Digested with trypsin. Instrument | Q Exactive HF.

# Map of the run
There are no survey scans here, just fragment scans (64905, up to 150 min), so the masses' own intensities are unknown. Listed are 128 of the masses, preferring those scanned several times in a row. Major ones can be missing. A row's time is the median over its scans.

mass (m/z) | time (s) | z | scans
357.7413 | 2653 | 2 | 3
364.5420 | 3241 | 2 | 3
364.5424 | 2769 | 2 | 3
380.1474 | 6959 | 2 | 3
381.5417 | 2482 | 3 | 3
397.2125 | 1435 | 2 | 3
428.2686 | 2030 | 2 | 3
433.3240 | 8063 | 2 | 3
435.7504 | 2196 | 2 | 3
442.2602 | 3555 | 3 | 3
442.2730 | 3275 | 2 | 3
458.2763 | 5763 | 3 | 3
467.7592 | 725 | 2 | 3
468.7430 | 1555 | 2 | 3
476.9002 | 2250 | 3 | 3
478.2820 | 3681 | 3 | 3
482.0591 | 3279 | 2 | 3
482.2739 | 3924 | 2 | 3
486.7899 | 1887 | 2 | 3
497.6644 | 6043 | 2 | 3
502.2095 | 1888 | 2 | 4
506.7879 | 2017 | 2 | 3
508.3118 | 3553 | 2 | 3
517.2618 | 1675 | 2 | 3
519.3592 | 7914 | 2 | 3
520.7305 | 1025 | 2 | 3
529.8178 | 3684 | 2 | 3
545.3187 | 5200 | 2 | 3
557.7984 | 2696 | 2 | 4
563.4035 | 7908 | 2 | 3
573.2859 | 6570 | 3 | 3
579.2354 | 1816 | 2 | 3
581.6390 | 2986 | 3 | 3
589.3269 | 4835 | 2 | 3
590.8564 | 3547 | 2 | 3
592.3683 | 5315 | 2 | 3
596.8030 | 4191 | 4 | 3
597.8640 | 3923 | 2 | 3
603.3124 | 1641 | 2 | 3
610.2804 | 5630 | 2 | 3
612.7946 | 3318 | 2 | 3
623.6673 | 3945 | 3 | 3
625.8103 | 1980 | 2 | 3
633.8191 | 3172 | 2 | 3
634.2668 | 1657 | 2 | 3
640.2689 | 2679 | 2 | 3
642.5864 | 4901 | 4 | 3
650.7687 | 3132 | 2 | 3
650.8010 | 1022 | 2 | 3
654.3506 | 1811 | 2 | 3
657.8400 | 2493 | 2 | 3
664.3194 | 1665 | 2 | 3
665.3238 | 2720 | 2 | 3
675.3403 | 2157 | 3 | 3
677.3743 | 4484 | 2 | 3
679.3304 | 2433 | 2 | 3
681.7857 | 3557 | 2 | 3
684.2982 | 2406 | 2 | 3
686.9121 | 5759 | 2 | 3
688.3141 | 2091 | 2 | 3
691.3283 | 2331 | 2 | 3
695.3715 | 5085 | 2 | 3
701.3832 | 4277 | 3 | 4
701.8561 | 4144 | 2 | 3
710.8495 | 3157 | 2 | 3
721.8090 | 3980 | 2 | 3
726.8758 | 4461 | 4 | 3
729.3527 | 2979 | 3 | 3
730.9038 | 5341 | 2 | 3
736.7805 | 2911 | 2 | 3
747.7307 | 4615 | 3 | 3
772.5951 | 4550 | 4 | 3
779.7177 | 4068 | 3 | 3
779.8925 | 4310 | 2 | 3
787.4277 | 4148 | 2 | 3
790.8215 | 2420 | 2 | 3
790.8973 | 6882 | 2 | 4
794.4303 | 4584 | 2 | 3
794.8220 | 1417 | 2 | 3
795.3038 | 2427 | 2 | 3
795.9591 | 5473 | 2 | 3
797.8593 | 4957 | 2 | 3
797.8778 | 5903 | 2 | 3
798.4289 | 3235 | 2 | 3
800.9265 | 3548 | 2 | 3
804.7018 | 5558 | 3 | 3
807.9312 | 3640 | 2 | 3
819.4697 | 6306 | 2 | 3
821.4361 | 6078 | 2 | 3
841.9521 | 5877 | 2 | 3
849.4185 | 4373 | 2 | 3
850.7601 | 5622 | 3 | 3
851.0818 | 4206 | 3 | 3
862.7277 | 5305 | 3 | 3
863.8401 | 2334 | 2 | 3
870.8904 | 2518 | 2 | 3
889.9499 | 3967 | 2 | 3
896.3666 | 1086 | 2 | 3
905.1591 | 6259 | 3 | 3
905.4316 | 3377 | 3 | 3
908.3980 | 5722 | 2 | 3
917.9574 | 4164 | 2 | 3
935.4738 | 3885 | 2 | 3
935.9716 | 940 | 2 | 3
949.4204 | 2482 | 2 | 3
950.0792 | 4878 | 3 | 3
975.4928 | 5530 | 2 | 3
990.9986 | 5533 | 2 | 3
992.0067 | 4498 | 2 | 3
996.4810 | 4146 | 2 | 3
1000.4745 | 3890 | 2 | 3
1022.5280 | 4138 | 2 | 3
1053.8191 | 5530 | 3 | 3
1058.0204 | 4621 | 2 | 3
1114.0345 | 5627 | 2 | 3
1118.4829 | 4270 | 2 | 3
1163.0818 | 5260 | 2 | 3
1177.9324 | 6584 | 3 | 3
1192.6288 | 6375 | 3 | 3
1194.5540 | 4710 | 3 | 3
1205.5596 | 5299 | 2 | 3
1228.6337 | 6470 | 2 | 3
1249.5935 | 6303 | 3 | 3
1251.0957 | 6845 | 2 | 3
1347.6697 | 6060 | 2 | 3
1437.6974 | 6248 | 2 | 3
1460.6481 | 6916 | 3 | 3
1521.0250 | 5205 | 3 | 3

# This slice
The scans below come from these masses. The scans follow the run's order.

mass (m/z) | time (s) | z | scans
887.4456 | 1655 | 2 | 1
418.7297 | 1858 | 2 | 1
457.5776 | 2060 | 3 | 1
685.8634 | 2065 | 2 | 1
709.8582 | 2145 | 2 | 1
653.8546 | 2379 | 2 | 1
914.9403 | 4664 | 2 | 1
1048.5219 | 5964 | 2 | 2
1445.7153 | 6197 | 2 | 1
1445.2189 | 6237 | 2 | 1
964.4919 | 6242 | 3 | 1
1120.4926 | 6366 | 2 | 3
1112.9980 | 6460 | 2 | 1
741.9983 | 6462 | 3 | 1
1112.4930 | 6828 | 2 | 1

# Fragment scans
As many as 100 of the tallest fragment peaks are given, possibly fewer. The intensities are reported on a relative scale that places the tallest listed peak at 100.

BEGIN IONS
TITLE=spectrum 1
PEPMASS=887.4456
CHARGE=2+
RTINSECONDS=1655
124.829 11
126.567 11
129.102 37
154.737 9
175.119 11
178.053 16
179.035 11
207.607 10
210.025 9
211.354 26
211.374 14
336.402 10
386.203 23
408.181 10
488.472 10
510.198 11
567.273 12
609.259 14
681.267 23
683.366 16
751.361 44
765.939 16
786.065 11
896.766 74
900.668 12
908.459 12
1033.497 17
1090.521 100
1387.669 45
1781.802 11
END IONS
Ranking:
1. KAGEPLSPGANPSYGAEK isolated at M+1 - 0.60
Ions assigned:
y5: 567.27
y7: 751.36
y11: 1090.52
y14: 1387.67
b4: 386.20
b7: 683.37
y1-H2O: 129.10

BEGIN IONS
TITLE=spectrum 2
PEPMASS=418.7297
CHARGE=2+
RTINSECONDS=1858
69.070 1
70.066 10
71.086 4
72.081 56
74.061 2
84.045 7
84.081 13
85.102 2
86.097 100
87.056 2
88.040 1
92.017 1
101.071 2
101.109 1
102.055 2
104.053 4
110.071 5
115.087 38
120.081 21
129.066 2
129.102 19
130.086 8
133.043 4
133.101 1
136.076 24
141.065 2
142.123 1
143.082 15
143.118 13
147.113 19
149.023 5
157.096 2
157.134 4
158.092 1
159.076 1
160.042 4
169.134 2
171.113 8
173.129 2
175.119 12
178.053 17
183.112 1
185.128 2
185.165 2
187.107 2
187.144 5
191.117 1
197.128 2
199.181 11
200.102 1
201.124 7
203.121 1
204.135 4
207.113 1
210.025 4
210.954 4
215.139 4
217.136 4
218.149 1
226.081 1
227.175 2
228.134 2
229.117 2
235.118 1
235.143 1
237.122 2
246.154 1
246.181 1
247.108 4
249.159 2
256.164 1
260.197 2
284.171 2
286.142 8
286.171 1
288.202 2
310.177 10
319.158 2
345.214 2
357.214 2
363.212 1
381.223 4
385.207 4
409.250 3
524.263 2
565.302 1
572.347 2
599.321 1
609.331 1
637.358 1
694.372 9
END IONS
Ranking:
1. AAGLDVYK - 0.99
Ions assigned:
y1: 147.11
y2: 310.18
y3: 409.25
y4: 524.26
y5: 637.36
y6: 694.37
b2: 143.08
b3: 200.10
y1-H2O: 129.10
y1-NH3: 130.09
a2: 115.09
int(AG-CO): 101.07
int(AG): 129.07
int(GL-CO): 143.12
int(GL): 171.11
int(LD-CO): 201.12
int(LD): 229.12
int(GLD): 286.14
int(GLDV): 385.21
imm. V: 72.08
imm. K-NH3: 84.08
imm. L/I: 86.10
imm. D: 88.04
imm. K: 101.11
imm. Y: 136.08

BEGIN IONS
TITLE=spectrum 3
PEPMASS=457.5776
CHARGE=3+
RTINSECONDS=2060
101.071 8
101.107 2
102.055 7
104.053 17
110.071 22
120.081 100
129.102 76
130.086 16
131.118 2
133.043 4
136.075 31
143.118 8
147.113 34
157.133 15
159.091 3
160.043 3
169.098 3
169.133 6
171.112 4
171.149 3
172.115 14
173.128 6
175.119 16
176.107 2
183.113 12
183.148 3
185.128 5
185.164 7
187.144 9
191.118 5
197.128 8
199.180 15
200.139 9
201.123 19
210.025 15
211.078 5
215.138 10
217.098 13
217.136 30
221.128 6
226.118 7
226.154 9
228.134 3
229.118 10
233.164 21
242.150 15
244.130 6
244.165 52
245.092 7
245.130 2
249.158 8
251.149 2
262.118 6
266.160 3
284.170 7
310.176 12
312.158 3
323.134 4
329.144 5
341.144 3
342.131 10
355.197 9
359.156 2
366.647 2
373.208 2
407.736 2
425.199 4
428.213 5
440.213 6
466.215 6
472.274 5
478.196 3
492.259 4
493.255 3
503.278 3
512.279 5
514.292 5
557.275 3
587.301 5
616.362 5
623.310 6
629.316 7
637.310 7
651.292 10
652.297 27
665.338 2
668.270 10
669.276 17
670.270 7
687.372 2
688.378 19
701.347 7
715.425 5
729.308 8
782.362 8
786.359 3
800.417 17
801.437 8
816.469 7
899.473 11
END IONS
Ranking:
1. IDDKVVNDVEPK - 0.99
Ions assigned:
y1: 147.11
y2: 244.17
y3: 373.21
y4: 472.27
y5: 587.30
y6: 701.35
y7: 800.42
y8: 899.47
y9++: 514.29
y11++: 629.32
b2: 229.12
y1-H2O: 129.10
y1-NH3: 130.09
y2-H2O: 226.15
y3-H2O: 355.20
a2: 201.12
imm. K: 101.11
imm. E: 102.06

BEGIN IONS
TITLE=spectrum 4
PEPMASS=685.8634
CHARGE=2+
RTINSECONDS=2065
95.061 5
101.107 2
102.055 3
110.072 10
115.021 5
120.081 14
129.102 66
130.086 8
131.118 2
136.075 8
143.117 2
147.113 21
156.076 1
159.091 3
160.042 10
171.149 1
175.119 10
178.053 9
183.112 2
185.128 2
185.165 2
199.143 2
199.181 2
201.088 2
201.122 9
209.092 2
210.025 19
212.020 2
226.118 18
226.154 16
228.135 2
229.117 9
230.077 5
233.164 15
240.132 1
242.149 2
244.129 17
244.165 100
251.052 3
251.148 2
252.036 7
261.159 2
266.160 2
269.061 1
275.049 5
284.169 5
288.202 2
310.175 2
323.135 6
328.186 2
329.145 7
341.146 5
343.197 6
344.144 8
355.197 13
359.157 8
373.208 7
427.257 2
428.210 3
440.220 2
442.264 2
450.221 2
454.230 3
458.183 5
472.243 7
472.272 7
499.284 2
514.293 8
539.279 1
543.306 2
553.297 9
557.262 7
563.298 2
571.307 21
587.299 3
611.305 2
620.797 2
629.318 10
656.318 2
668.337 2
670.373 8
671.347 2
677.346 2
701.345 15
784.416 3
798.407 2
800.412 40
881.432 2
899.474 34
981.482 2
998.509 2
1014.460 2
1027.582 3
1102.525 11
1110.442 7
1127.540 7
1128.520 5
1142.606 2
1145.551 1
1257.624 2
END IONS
The same neutral mass as scan 3, in a different charge state and at about the same time. The peaks in common include that scan's y3, y4, y5, y6, y7, y8, y9++ and y11++.
Ranking:
1. IDDKVVNDVEPK - 0.99
Ions assigned:
y1: 147.11
y2: 244.17
y3: 373.21
y4: 472.27
y5: 587.30
y6: 701.35
y7: 800.41
y8: 899.47
y9: 1027.58
y9++: 514.29
y10: 1142.61
y11: 1257.62
y11++: 629.32
b2: 229.12
b3: 344.14
b4: 472.24
b5: 571.31
b6: 670.37
b7: 784.42
b8++: 450.22
b9: 998.51
b10: 1127.54
y1-H2O: 129.10
y1-NH3: 130.09
y2-H2O: 226.15
y3-H2O: 355.20
y10-NH3++: 563.30
y11-NH3++: 620.80
b4-H2O: 454.23
b5-H2O: 553.30
b8-H2O: 881.43
b9-NH3: 981.48
a2: 201.12
p-NH3++: 677.35
int(VV-CO): 171.15
int(VV): 199.14
int(ND): 230.08
int(DK): 244.13
int(VND): 329.15
int(DKV): 343.20
int(DDK): 359.16
int(VVND): 428.21
int(DKVV): 442.26
int(NDVE): 458.18
imm. K: 101.11
imm. E: 102.06

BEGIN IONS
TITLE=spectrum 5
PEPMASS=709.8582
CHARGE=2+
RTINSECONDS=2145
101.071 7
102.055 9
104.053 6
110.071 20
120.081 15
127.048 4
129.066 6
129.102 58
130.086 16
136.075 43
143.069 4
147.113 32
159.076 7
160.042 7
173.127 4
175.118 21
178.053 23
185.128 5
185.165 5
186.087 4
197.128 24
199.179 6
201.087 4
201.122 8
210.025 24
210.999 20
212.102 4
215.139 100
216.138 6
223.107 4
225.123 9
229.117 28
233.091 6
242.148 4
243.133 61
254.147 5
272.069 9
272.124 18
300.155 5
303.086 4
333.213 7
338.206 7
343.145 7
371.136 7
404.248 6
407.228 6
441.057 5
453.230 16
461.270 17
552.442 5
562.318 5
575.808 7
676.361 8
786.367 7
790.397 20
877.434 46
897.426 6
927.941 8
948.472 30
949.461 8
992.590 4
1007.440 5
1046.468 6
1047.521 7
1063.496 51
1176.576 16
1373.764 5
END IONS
Ranking:
1. EILDASNNTGASVK - 0.99
Ions assigned:
y1: 147.11
y3: 333.21
y4: 404.25
y5: 461.27
y6: 562.32
y7: 676.36
y8: 790.40
y9: 877.43
y10: 948.47
y11: 1063.50
y12: 1176.58
b2: 243.13
y1-H2O: 129.10
y1-NH3: 130.09
y11-NH3: 1046.47
b2-H2O: 225.12
b3-H2O: 338.21
b4-H2O: 453.23
a1: 102.06
a2: 215.14
int(GA-CO): 101.07
int(GA): 129.07
int(AS): 159.08
int(LD-CO): 201.12
int(LD): 229.12
int(LDA): 300.16

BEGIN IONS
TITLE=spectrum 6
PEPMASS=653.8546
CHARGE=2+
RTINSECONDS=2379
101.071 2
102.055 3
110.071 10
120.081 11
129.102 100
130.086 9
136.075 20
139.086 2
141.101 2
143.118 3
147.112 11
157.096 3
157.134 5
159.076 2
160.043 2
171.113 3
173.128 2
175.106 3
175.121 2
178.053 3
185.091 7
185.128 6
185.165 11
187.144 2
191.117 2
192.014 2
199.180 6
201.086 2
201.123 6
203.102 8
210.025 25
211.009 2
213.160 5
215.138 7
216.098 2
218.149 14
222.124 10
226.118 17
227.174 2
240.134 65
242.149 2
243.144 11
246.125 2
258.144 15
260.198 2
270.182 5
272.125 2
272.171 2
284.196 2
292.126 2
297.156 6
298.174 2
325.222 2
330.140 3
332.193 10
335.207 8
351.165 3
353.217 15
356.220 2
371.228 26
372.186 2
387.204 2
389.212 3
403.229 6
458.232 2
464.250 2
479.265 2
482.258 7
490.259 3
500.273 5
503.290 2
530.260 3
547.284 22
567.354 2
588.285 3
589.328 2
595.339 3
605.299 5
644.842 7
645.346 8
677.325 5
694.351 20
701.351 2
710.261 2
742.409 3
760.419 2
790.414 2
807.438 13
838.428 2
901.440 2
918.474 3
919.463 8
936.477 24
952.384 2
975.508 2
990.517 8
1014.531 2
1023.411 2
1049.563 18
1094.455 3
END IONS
Ranking:
1. EKIELFGSANKA - 0.99
Ions assigned:
y2: 218.15
y3: 332.19
y4: 403.23
y5: 490.26
y6: 547.28
y7: 694.35
y8: 807.44
y9: 936.48
y10: 1049.56
y11++: 589.33
b2: 258.14
b3: 371.23
b4: 500.27
b6: 760.42
b9: 975.51
y2-NH3: 201.12
y6-NH3: 530.26
y7-NH3: 677.33
y8-NH3: 790.41
y9-H2O: 918.47
y9-NH3: 919.46
b2-H2O: 240.13
b3-H2O: 353.22
b4-H2O: 482.26
b5-H2O: 595.34
b6-H2O: 742.41
b9-H2O++: 479.27
a1: 102.06
p-H2O++: 644.84
p-NH3++: 645.35
int(SA): 159.08
int(GSA): 216.10
int(NK): 243.14
int(FGS): 292.13
int(GSAN): 330.14
int(IEL): 356.22
imm. F: 120.08
Probably co-isolated: LVAALEAC(+57.02)GC(+57.02)DK [z=2] - y1 147.11, b2 213.16, b3 284.20, y6 710.26, y8 952.38, y10 1094.46

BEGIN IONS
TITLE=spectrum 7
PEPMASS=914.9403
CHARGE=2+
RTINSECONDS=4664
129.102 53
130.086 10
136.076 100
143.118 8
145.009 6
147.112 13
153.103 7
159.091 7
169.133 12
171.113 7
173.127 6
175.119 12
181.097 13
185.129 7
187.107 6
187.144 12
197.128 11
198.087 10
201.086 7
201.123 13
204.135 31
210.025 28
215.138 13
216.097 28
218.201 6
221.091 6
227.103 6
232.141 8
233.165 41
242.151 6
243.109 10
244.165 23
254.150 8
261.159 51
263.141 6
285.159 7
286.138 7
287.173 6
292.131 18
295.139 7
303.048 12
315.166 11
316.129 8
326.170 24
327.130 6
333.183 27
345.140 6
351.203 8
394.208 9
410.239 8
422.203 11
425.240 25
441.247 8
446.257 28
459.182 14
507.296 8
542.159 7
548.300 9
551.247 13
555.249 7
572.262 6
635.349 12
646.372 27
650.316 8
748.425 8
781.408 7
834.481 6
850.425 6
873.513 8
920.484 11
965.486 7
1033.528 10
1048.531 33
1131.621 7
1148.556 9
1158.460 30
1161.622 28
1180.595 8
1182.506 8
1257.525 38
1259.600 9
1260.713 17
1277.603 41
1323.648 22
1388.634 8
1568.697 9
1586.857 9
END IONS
Ranking:
1. LFYQEDC(+57.02)NLSLLEGK - 0.99
Ions assigned:
y1: 147.11
y2: 204.14
y3: 333.18
y4: 446.26
y6: 646.37
y8: 873.51
y9: 1033.53
y10: 1148.56
y11: 1277.60
y13: 1568.70
b2: 261.16
y1-H2O: 129.10
y1-NH3: 130.09
y2-NH3: 187.11
y3-H2O: 315.17
y11-H2O: 1259.60
y12-NH3: 1388.63
a2: 233.17
imm. Y: 136.08

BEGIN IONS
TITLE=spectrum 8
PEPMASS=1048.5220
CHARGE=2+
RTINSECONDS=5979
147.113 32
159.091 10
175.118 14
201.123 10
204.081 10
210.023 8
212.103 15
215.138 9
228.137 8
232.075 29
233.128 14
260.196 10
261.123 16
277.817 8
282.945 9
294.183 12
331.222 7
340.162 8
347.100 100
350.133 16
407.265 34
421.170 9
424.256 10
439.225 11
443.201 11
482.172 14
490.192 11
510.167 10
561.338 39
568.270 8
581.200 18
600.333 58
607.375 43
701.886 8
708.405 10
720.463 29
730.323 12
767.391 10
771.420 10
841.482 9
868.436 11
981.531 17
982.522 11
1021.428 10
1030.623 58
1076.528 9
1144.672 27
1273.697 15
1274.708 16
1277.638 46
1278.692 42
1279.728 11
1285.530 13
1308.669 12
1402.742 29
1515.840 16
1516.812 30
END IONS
Ranking:
1. C(+57.02)ADYALEENPNVLSIFIK - 0.99
Ions assigned:
y1: 147.11
y2: 260.20
y3: 407.27
y5: 607.38
y6: 720.46
y9: 1030.62
y10: 1144.67
y11: 1273.70
y12: 1402.74
y12++: 701.89
y13: 1515.84
b2: 232.08
b3: 347.10
b4: 510.17
b5: 581.20
a2: 204.08
a4: 482.17
int(LS): 201.12
int(NP): 212.10
int(ADY): 350.13
int(ADYA): 421.17
int(PNVL): 424.26
y11 M+1: 1274.71

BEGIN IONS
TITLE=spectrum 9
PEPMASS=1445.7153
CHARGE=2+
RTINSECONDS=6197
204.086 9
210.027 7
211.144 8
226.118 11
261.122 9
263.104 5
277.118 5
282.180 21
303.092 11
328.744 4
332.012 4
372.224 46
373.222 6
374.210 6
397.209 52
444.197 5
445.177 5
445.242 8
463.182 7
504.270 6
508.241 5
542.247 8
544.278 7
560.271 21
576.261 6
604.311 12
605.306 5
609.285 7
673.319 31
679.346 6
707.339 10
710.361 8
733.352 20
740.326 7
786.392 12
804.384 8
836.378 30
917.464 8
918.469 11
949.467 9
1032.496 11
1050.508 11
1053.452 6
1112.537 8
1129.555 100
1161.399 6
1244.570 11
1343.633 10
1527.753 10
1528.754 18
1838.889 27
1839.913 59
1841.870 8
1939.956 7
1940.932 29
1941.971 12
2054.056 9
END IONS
Ranking:
1. YPLADFEITPDVAIVDPDLAETMPQK isolated at M+2 - 0.99
Ions assigned:
y3: 372.22
y5: 604.31
y6: 733.35
y7: 804.38
y8: 917.46
y9: 1032.50
y10: 1129.56
y11: 1244.57
y12: 1343.63
y14: 1527.75
y17: 1838.89
y18: 1939.96
b2: 261.12
b3: 374.21
b4: 445.24
b5: 560.27
b6: 707.34
b7: 836.38
b8: 949.47
b9: 1050.51
y7-H2O: 786.39
y10-NH3: 1112.54
b5-H2O: 542.25
a6: 679.35
int(PL): 211.14
int(PQ): 226.12
int(FE): 277.12
int(PLA): 282.18
int(PLAD): 397.21
int(ADFE): 463.18
int(PLADFE): 673.32
y8 M+1: 918.47
y14 M+1: 1528.75

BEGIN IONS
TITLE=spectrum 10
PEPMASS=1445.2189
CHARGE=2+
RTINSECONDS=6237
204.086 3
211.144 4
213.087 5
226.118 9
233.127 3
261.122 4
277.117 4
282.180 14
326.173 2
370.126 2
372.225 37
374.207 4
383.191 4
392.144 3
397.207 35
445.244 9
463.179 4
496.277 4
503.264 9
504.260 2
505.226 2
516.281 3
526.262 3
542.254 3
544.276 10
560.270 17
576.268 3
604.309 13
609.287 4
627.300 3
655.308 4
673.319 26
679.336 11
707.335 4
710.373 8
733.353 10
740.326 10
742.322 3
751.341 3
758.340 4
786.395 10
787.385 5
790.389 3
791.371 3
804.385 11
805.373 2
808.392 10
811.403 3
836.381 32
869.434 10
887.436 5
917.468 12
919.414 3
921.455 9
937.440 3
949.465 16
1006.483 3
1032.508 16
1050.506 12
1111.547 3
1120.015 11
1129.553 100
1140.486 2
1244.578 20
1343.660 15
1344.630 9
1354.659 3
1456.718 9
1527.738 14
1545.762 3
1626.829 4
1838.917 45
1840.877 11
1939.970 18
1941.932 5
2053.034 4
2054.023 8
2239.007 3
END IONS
Ranking:
1. YPLADFEITPDVAIVDPDLAETMPQK isolated at M+1 - 0.99
Ions assigned:
y3: 372.23
y4: 503.26
y5: 604.31
y6: 733.35
y7: 804.39
y8: 917.47
y9: 1032.51
y10: 1129.55
y11: 1244.58
y12: 1343.66
y13: 1456.72
y15: 1626.83
y17: 1838.92
y18: 1939.97
y19: 2053.03
b2: 261.12
b3: 374.21
b4: 445.24
b5: 560.27
b6: 707.34
b7: 836.38
b8: 949.47
b9: 1050.51
b14: 1545.76
y7-H2O: 786.40
y10-H2O: 1111.55
y25-NH3++: 1354.66
b5-H2O: 542.25
a2: 233.13
int(PL): 211.14
int(PD): 213.09
int(PQ): 226.12
int(FE): 277.12
int(PLA): 282.18
int(PDL): 326.17
int(PDVA): 383.19
int(DFE): 392.14
int(PLAD): 397.21
int(ADFE): 463.18
int(PDVAI): 496.28
int(DFEI): 505.23
int(PLADF): 544.28
int(PDLAET): 627.30
int(PLADFE): 673.32
y19 M+1: 2054.02

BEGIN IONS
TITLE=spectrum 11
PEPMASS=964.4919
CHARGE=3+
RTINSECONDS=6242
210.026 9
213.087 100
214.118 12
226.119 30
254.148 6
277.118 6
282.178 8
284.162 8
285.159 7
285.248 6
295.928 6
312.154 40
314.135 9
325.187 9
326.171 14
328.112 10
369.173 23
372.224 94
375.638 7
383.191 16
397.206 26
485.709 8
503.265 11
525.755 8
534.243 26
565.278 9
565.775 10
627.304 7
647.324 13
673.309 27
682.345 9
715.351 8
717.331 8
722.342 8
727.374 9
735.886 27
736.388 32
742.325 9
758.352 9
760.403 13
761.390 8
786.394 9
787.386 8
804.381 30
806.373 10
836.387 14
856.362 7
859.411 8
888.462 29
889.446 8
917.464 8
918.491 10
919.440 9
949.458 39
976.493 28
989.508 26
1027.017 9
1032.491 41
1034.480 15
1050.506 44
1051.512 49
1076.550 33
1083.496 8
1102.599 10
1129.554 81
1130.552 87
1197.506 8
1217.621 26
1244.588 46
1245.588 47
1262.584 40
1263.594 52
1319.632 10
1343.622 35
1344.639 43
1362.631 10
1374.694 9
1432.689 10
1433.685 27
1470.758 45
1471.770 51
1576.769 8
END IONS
Ranking:
1. YPLADFEITPDVAIVDPDLAETMPQK isolated at M+3 - 0.90
Ions assigned:
y3: 372.22
y4: 503.27
y7: 804.38
y8: 917.46
y9: 1032.49
y10: 1129.55
y10++: 565.28
y11: 1244.59
y12: 1343.62
y19++: 1027.02
b7: 836.39
b8: 949.46
b9: 1050.51
b11: 1262.58
b13: 1432.69
y6-H2O: 715.35
y7-H2O: 786.39
int(PLA): 282.18
int(PDV): 312.15
int(PDL): 326.17
int(DPD): 328.11
int(PDVA): 383.19
int(PLAD): 397.21
y10++ M+1: 565.78
b9 M+1: 1051.51
y10 M+1: 1130.55
y11 M+1: 1245.59
b11 M+1: 1263.59
b13 M+1: 1433.69

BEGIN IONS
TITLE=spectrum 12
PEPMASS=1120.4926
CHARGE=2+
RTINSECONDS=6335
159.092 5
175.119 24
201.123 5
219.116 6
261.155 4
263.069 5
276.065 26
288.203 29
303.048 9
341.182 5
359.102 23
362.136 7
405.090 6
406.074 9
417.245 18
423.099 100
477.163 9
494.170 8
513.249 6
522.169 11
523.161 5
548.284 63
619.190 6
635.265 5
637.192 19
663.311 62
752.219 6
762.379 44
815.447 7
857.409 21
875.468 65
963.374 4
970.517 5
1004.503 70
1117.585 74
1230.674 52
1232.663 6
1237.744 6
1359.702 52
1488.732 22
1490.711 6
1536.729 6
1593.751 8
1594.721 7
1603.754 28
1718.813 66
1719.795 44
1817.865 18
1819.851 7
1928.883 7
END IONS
Ranking:
1. C(+57.02)DM(+15.99)VDDEELLELVDMEIR - 0.99
Ions assigned:
y1: 175.12
y2: 288.20
y3: 417.25
y4: 548.28
y5: 663.31
y6: 762.38
y7: 875.47
y8: 1004.50
y9: 1117.59
y10: 1230.67
y11: 1359.70
y12: 1488.73
y14: 1718.81
y15: 1817.87
b2: 276.07
b3: 423.10
b4: 522.17
b5: 637.19
b6: 752.22
b3-CH4SO: 359.10
b3-H2O: 405.09
b5-H2O: 619.19
a4: 494.17
int(DM(+15.99)): 263.07
int(DM(+15.99)V): 362.14
int(DM(+15.99)VD): 477.16

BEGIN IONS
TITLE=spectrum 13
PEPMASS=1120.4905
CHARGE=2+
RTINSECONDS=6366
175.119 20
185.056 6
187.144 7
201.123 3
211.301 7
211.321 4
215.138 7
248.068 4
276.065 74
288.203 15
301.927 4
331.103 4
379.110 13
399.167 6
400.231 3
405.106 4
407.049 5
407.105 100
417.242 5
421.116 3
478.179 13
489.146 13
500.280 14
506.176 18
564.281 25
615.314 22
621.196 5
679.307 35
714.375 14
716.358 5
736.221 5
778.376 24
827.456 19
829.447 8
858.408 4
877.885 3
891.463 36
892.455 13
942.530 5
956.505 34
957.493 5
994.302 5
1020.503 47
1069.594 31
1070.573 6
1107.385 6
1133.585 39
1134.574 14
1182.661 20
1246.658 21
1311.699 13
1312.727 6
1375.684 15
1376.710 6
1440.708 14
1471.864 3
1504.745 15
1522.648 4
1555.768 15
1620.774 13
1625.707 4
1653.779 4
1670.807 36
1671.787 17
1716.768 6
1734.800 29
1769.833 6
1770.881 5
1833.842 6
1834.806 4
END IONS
The same precursor as scan 12. A modification may sit on another residue here, which would move the fragments between the two sites. Recurring here: that scan's b2, y1, y2 and y3.
Ranking:
1. C(+57.02)DMVDDEELLELVDM(+15.99)EIR - 0.99
Ions assigned:
y1: 175.12
y2: 288.20
y3: 417.24
y4: 564.28
y5: 679.31
y6: 778.38
y7: 891.46
y8: 1020.50
y9: 1133.59
y10: 1246.66
y12: 1504.75
y14: 1734.80
y15: 1833.84
b2: 276.07
b3: 407.11
b4: 506.18
b5: 621.20
b6: 736.22
b8: 994.30
b9: 1107.39
y4-CH4SO: 500.28
y6-CH4SO: 714.38
y7-CH4SO: 827.46
y8-CH4SO: 956.51
y9-CH4SO: 1069.59
y10-NH3++: 615.31
y14-CH4SO: 1670.81
y14-H2O: 1716.77
a2: 248.07
a3: 379.11
a4: 478.18
int(DDEE): 489.15

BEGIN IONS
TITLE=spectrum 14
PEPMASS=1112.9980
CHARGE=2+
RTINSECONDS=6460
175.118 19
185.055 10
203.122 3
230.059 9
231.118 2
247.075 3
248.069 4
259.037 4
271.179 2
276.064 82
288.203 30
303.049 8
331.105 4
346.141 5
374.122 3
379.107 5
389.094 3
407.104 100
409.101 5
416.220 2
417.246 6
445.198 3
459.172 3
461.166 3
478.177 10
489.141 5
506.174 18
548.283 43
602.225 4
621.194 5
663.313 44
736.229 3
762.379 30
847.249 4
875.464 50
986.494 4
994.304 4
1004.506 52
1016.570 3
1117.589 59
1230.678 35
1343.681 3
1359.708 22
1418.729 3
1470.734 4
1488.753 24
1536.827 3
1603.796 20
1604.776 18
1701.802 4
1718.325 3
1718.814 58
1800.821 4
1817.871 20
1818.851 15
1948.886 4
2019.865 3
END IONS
Ranking:
1. C(+57.02)DMVDDEELLELVDMEIR isolated at M+1 - 0.99
Ions assigned:
y1: 175.12
y2: 288.20
y3: 417.25
y4: 548.28
y5: 663.31
y6: 762.38
y7: 875.46
y8: 1004.51
y9: 1117.59
y10: 1230.68
y11: 1359.71
y12: 1488.75
y13: 1603.80
y14: 1718.81
y15: 1817.87
y16: 1948.89
b2: 276.06
b3: 407.10
b4: 506.17
b5: 621.19
b6: 736.23
b8: 994.30
y2-NH3: 271.18
y8-H2O: 986.49
y12-H2O: 1470.73
y14-NH3: 1701.80
y15-NH3: 1800.82
b3-H2O: 389.09
b7-H2O: 847.25
a2: 248.07
a3: 379.11
a4: 478.18
int(MV-CO): 203.12
int(MV): 231.12
int(DM): 247.08
int(DMV): 346.14
int(VDDE): 459.17
int(DMVD): 461.17
int(DDEE): 489.14

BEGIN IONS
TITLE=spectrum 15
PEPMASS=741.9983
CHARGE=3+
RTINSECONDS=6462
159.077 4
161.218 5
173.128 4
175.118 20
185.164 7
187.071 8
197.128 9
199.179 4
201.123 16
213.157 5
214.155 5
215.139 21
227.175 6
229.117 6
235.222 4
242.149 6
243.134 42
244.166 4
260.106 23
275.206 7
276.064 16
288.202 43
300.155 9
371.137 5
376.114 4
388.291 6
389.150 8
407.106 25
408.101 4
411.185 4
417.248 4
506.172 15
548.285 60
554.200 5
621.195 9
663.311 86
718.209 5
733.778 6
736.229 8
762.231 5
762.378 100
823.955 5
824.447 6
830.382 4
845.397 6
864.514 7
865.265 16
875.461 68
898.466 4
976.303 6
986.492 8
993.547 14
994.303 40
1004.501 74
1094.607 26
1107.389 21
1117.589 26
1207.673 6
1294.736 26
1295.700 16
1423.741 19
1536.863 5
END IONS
Against scan 13, this peptide measures about 15.99 Da lighter. The peaks in common include that scan's b4, b5, b6, b8, b9, y1, y2 and y3. Moved by the same mass: that scan's y4 to 548.29, y5 to 663.31, y6 to 762.38, y7 to 875.46, y8 to 1004.50.
Ranking:
1. C(+57.02)DMVDDEELLELVDMEIR - 0.99
Ions assigned:
y1: 175.12
y2: 288.20
y3: 417.25
y4: 548.29
y5: 663.31
y6: 762.38
y7: 875.46
y8: 1004.50
y9: 1117.59
b2: 276.06
b3: 407.11
b4: 506.17
b5: 621.20
b6: 736.23
b7: 865.27
b8: 994.30
b9: 1107.39
y8-H2O: 986.49
b6-H2O: 718.21
b8-H2O: 976.30
int(LV-CO): 185.16
int(LL-CO): 199.18
int(LV): 213.16
int(EL-CO): 215.14
int(LL): 227.18
int(EL): 243.13
int(DME): 376.11
Probably co-isolated: ADLEMQIESLTEELAYLKK [z=3] - b2 187.07, y2 275.21, b3 300.16, y3 388.29, y7 864.51, y9 1094.61

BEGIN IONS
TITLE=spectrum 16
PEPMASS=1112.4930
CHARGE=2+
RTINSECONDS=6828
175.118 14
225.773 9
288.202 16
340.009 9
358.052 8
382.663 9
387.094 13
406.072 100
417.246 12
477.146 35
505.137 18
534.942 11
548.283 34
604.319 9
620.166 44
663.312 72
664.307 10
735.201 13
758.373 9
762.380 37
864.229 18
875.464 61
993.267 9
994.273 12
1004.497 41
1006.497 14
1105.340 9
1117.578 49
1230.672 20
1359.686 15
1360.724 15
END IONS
Same neutral mass as scan 15, at another charge, but 6 min later. The peaks in common include scan 15's y2, y3, y4, y5, y6, y7, y8 and y9.
Ranking:
1. C(+57.02)DMVDDEELLELVDMEIR - 0.99
Ions assigned:
y1: 175.12
y2: 288.20
y3: 417.25
y4: 548.28
y5: 663.31
y6: 762.38
y7: 875.46
y8: 1004.50
y9: 1117.58
y10: 1230.67

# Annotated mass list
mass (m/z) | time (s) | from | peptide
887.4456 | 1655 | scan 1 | KAGEPLSPGANPSYGAEK isolated at M+1 (uncertain)
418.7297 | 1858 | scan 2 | AAGLDVYK
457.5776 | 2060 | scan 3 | IDDKVVNDVEPK
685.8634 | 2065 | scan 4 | IDDKVVNDVEPK
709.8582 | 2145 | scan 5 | EILDASNNTGASVK
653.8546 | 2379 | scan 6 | EKIELFGSANKA
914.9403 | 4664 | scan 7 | LFYQEDC(+57.02)NLSLLEGK
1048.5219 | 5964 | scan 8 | C(+57.02)ADYALEENPNVLSIFIK
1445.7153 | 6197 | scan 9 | YPLADFEITPDVAIVDPDLAETMPQK isolated at M+2
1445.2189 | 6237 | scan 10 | YPLADFEITPDVAIVDPDLAETMPQK isolated at M+1
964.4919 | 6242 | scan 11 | YPLADFEITPDVAIVDPDLAETMPQK isolated at M+3
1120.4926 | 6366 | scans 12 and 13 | C(+57.02)DMVDDEELLELVDM(+15.99)EIR
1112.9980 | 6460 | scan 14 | C(+57.02)DMVDDEELLELVDMEIR isolated at M+1
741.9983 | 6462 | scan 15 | C(+57.02)DMVDDEELLELVDMEIR
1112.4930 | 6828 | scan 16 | C(+57.02)DMVDDEELLELVDMEIR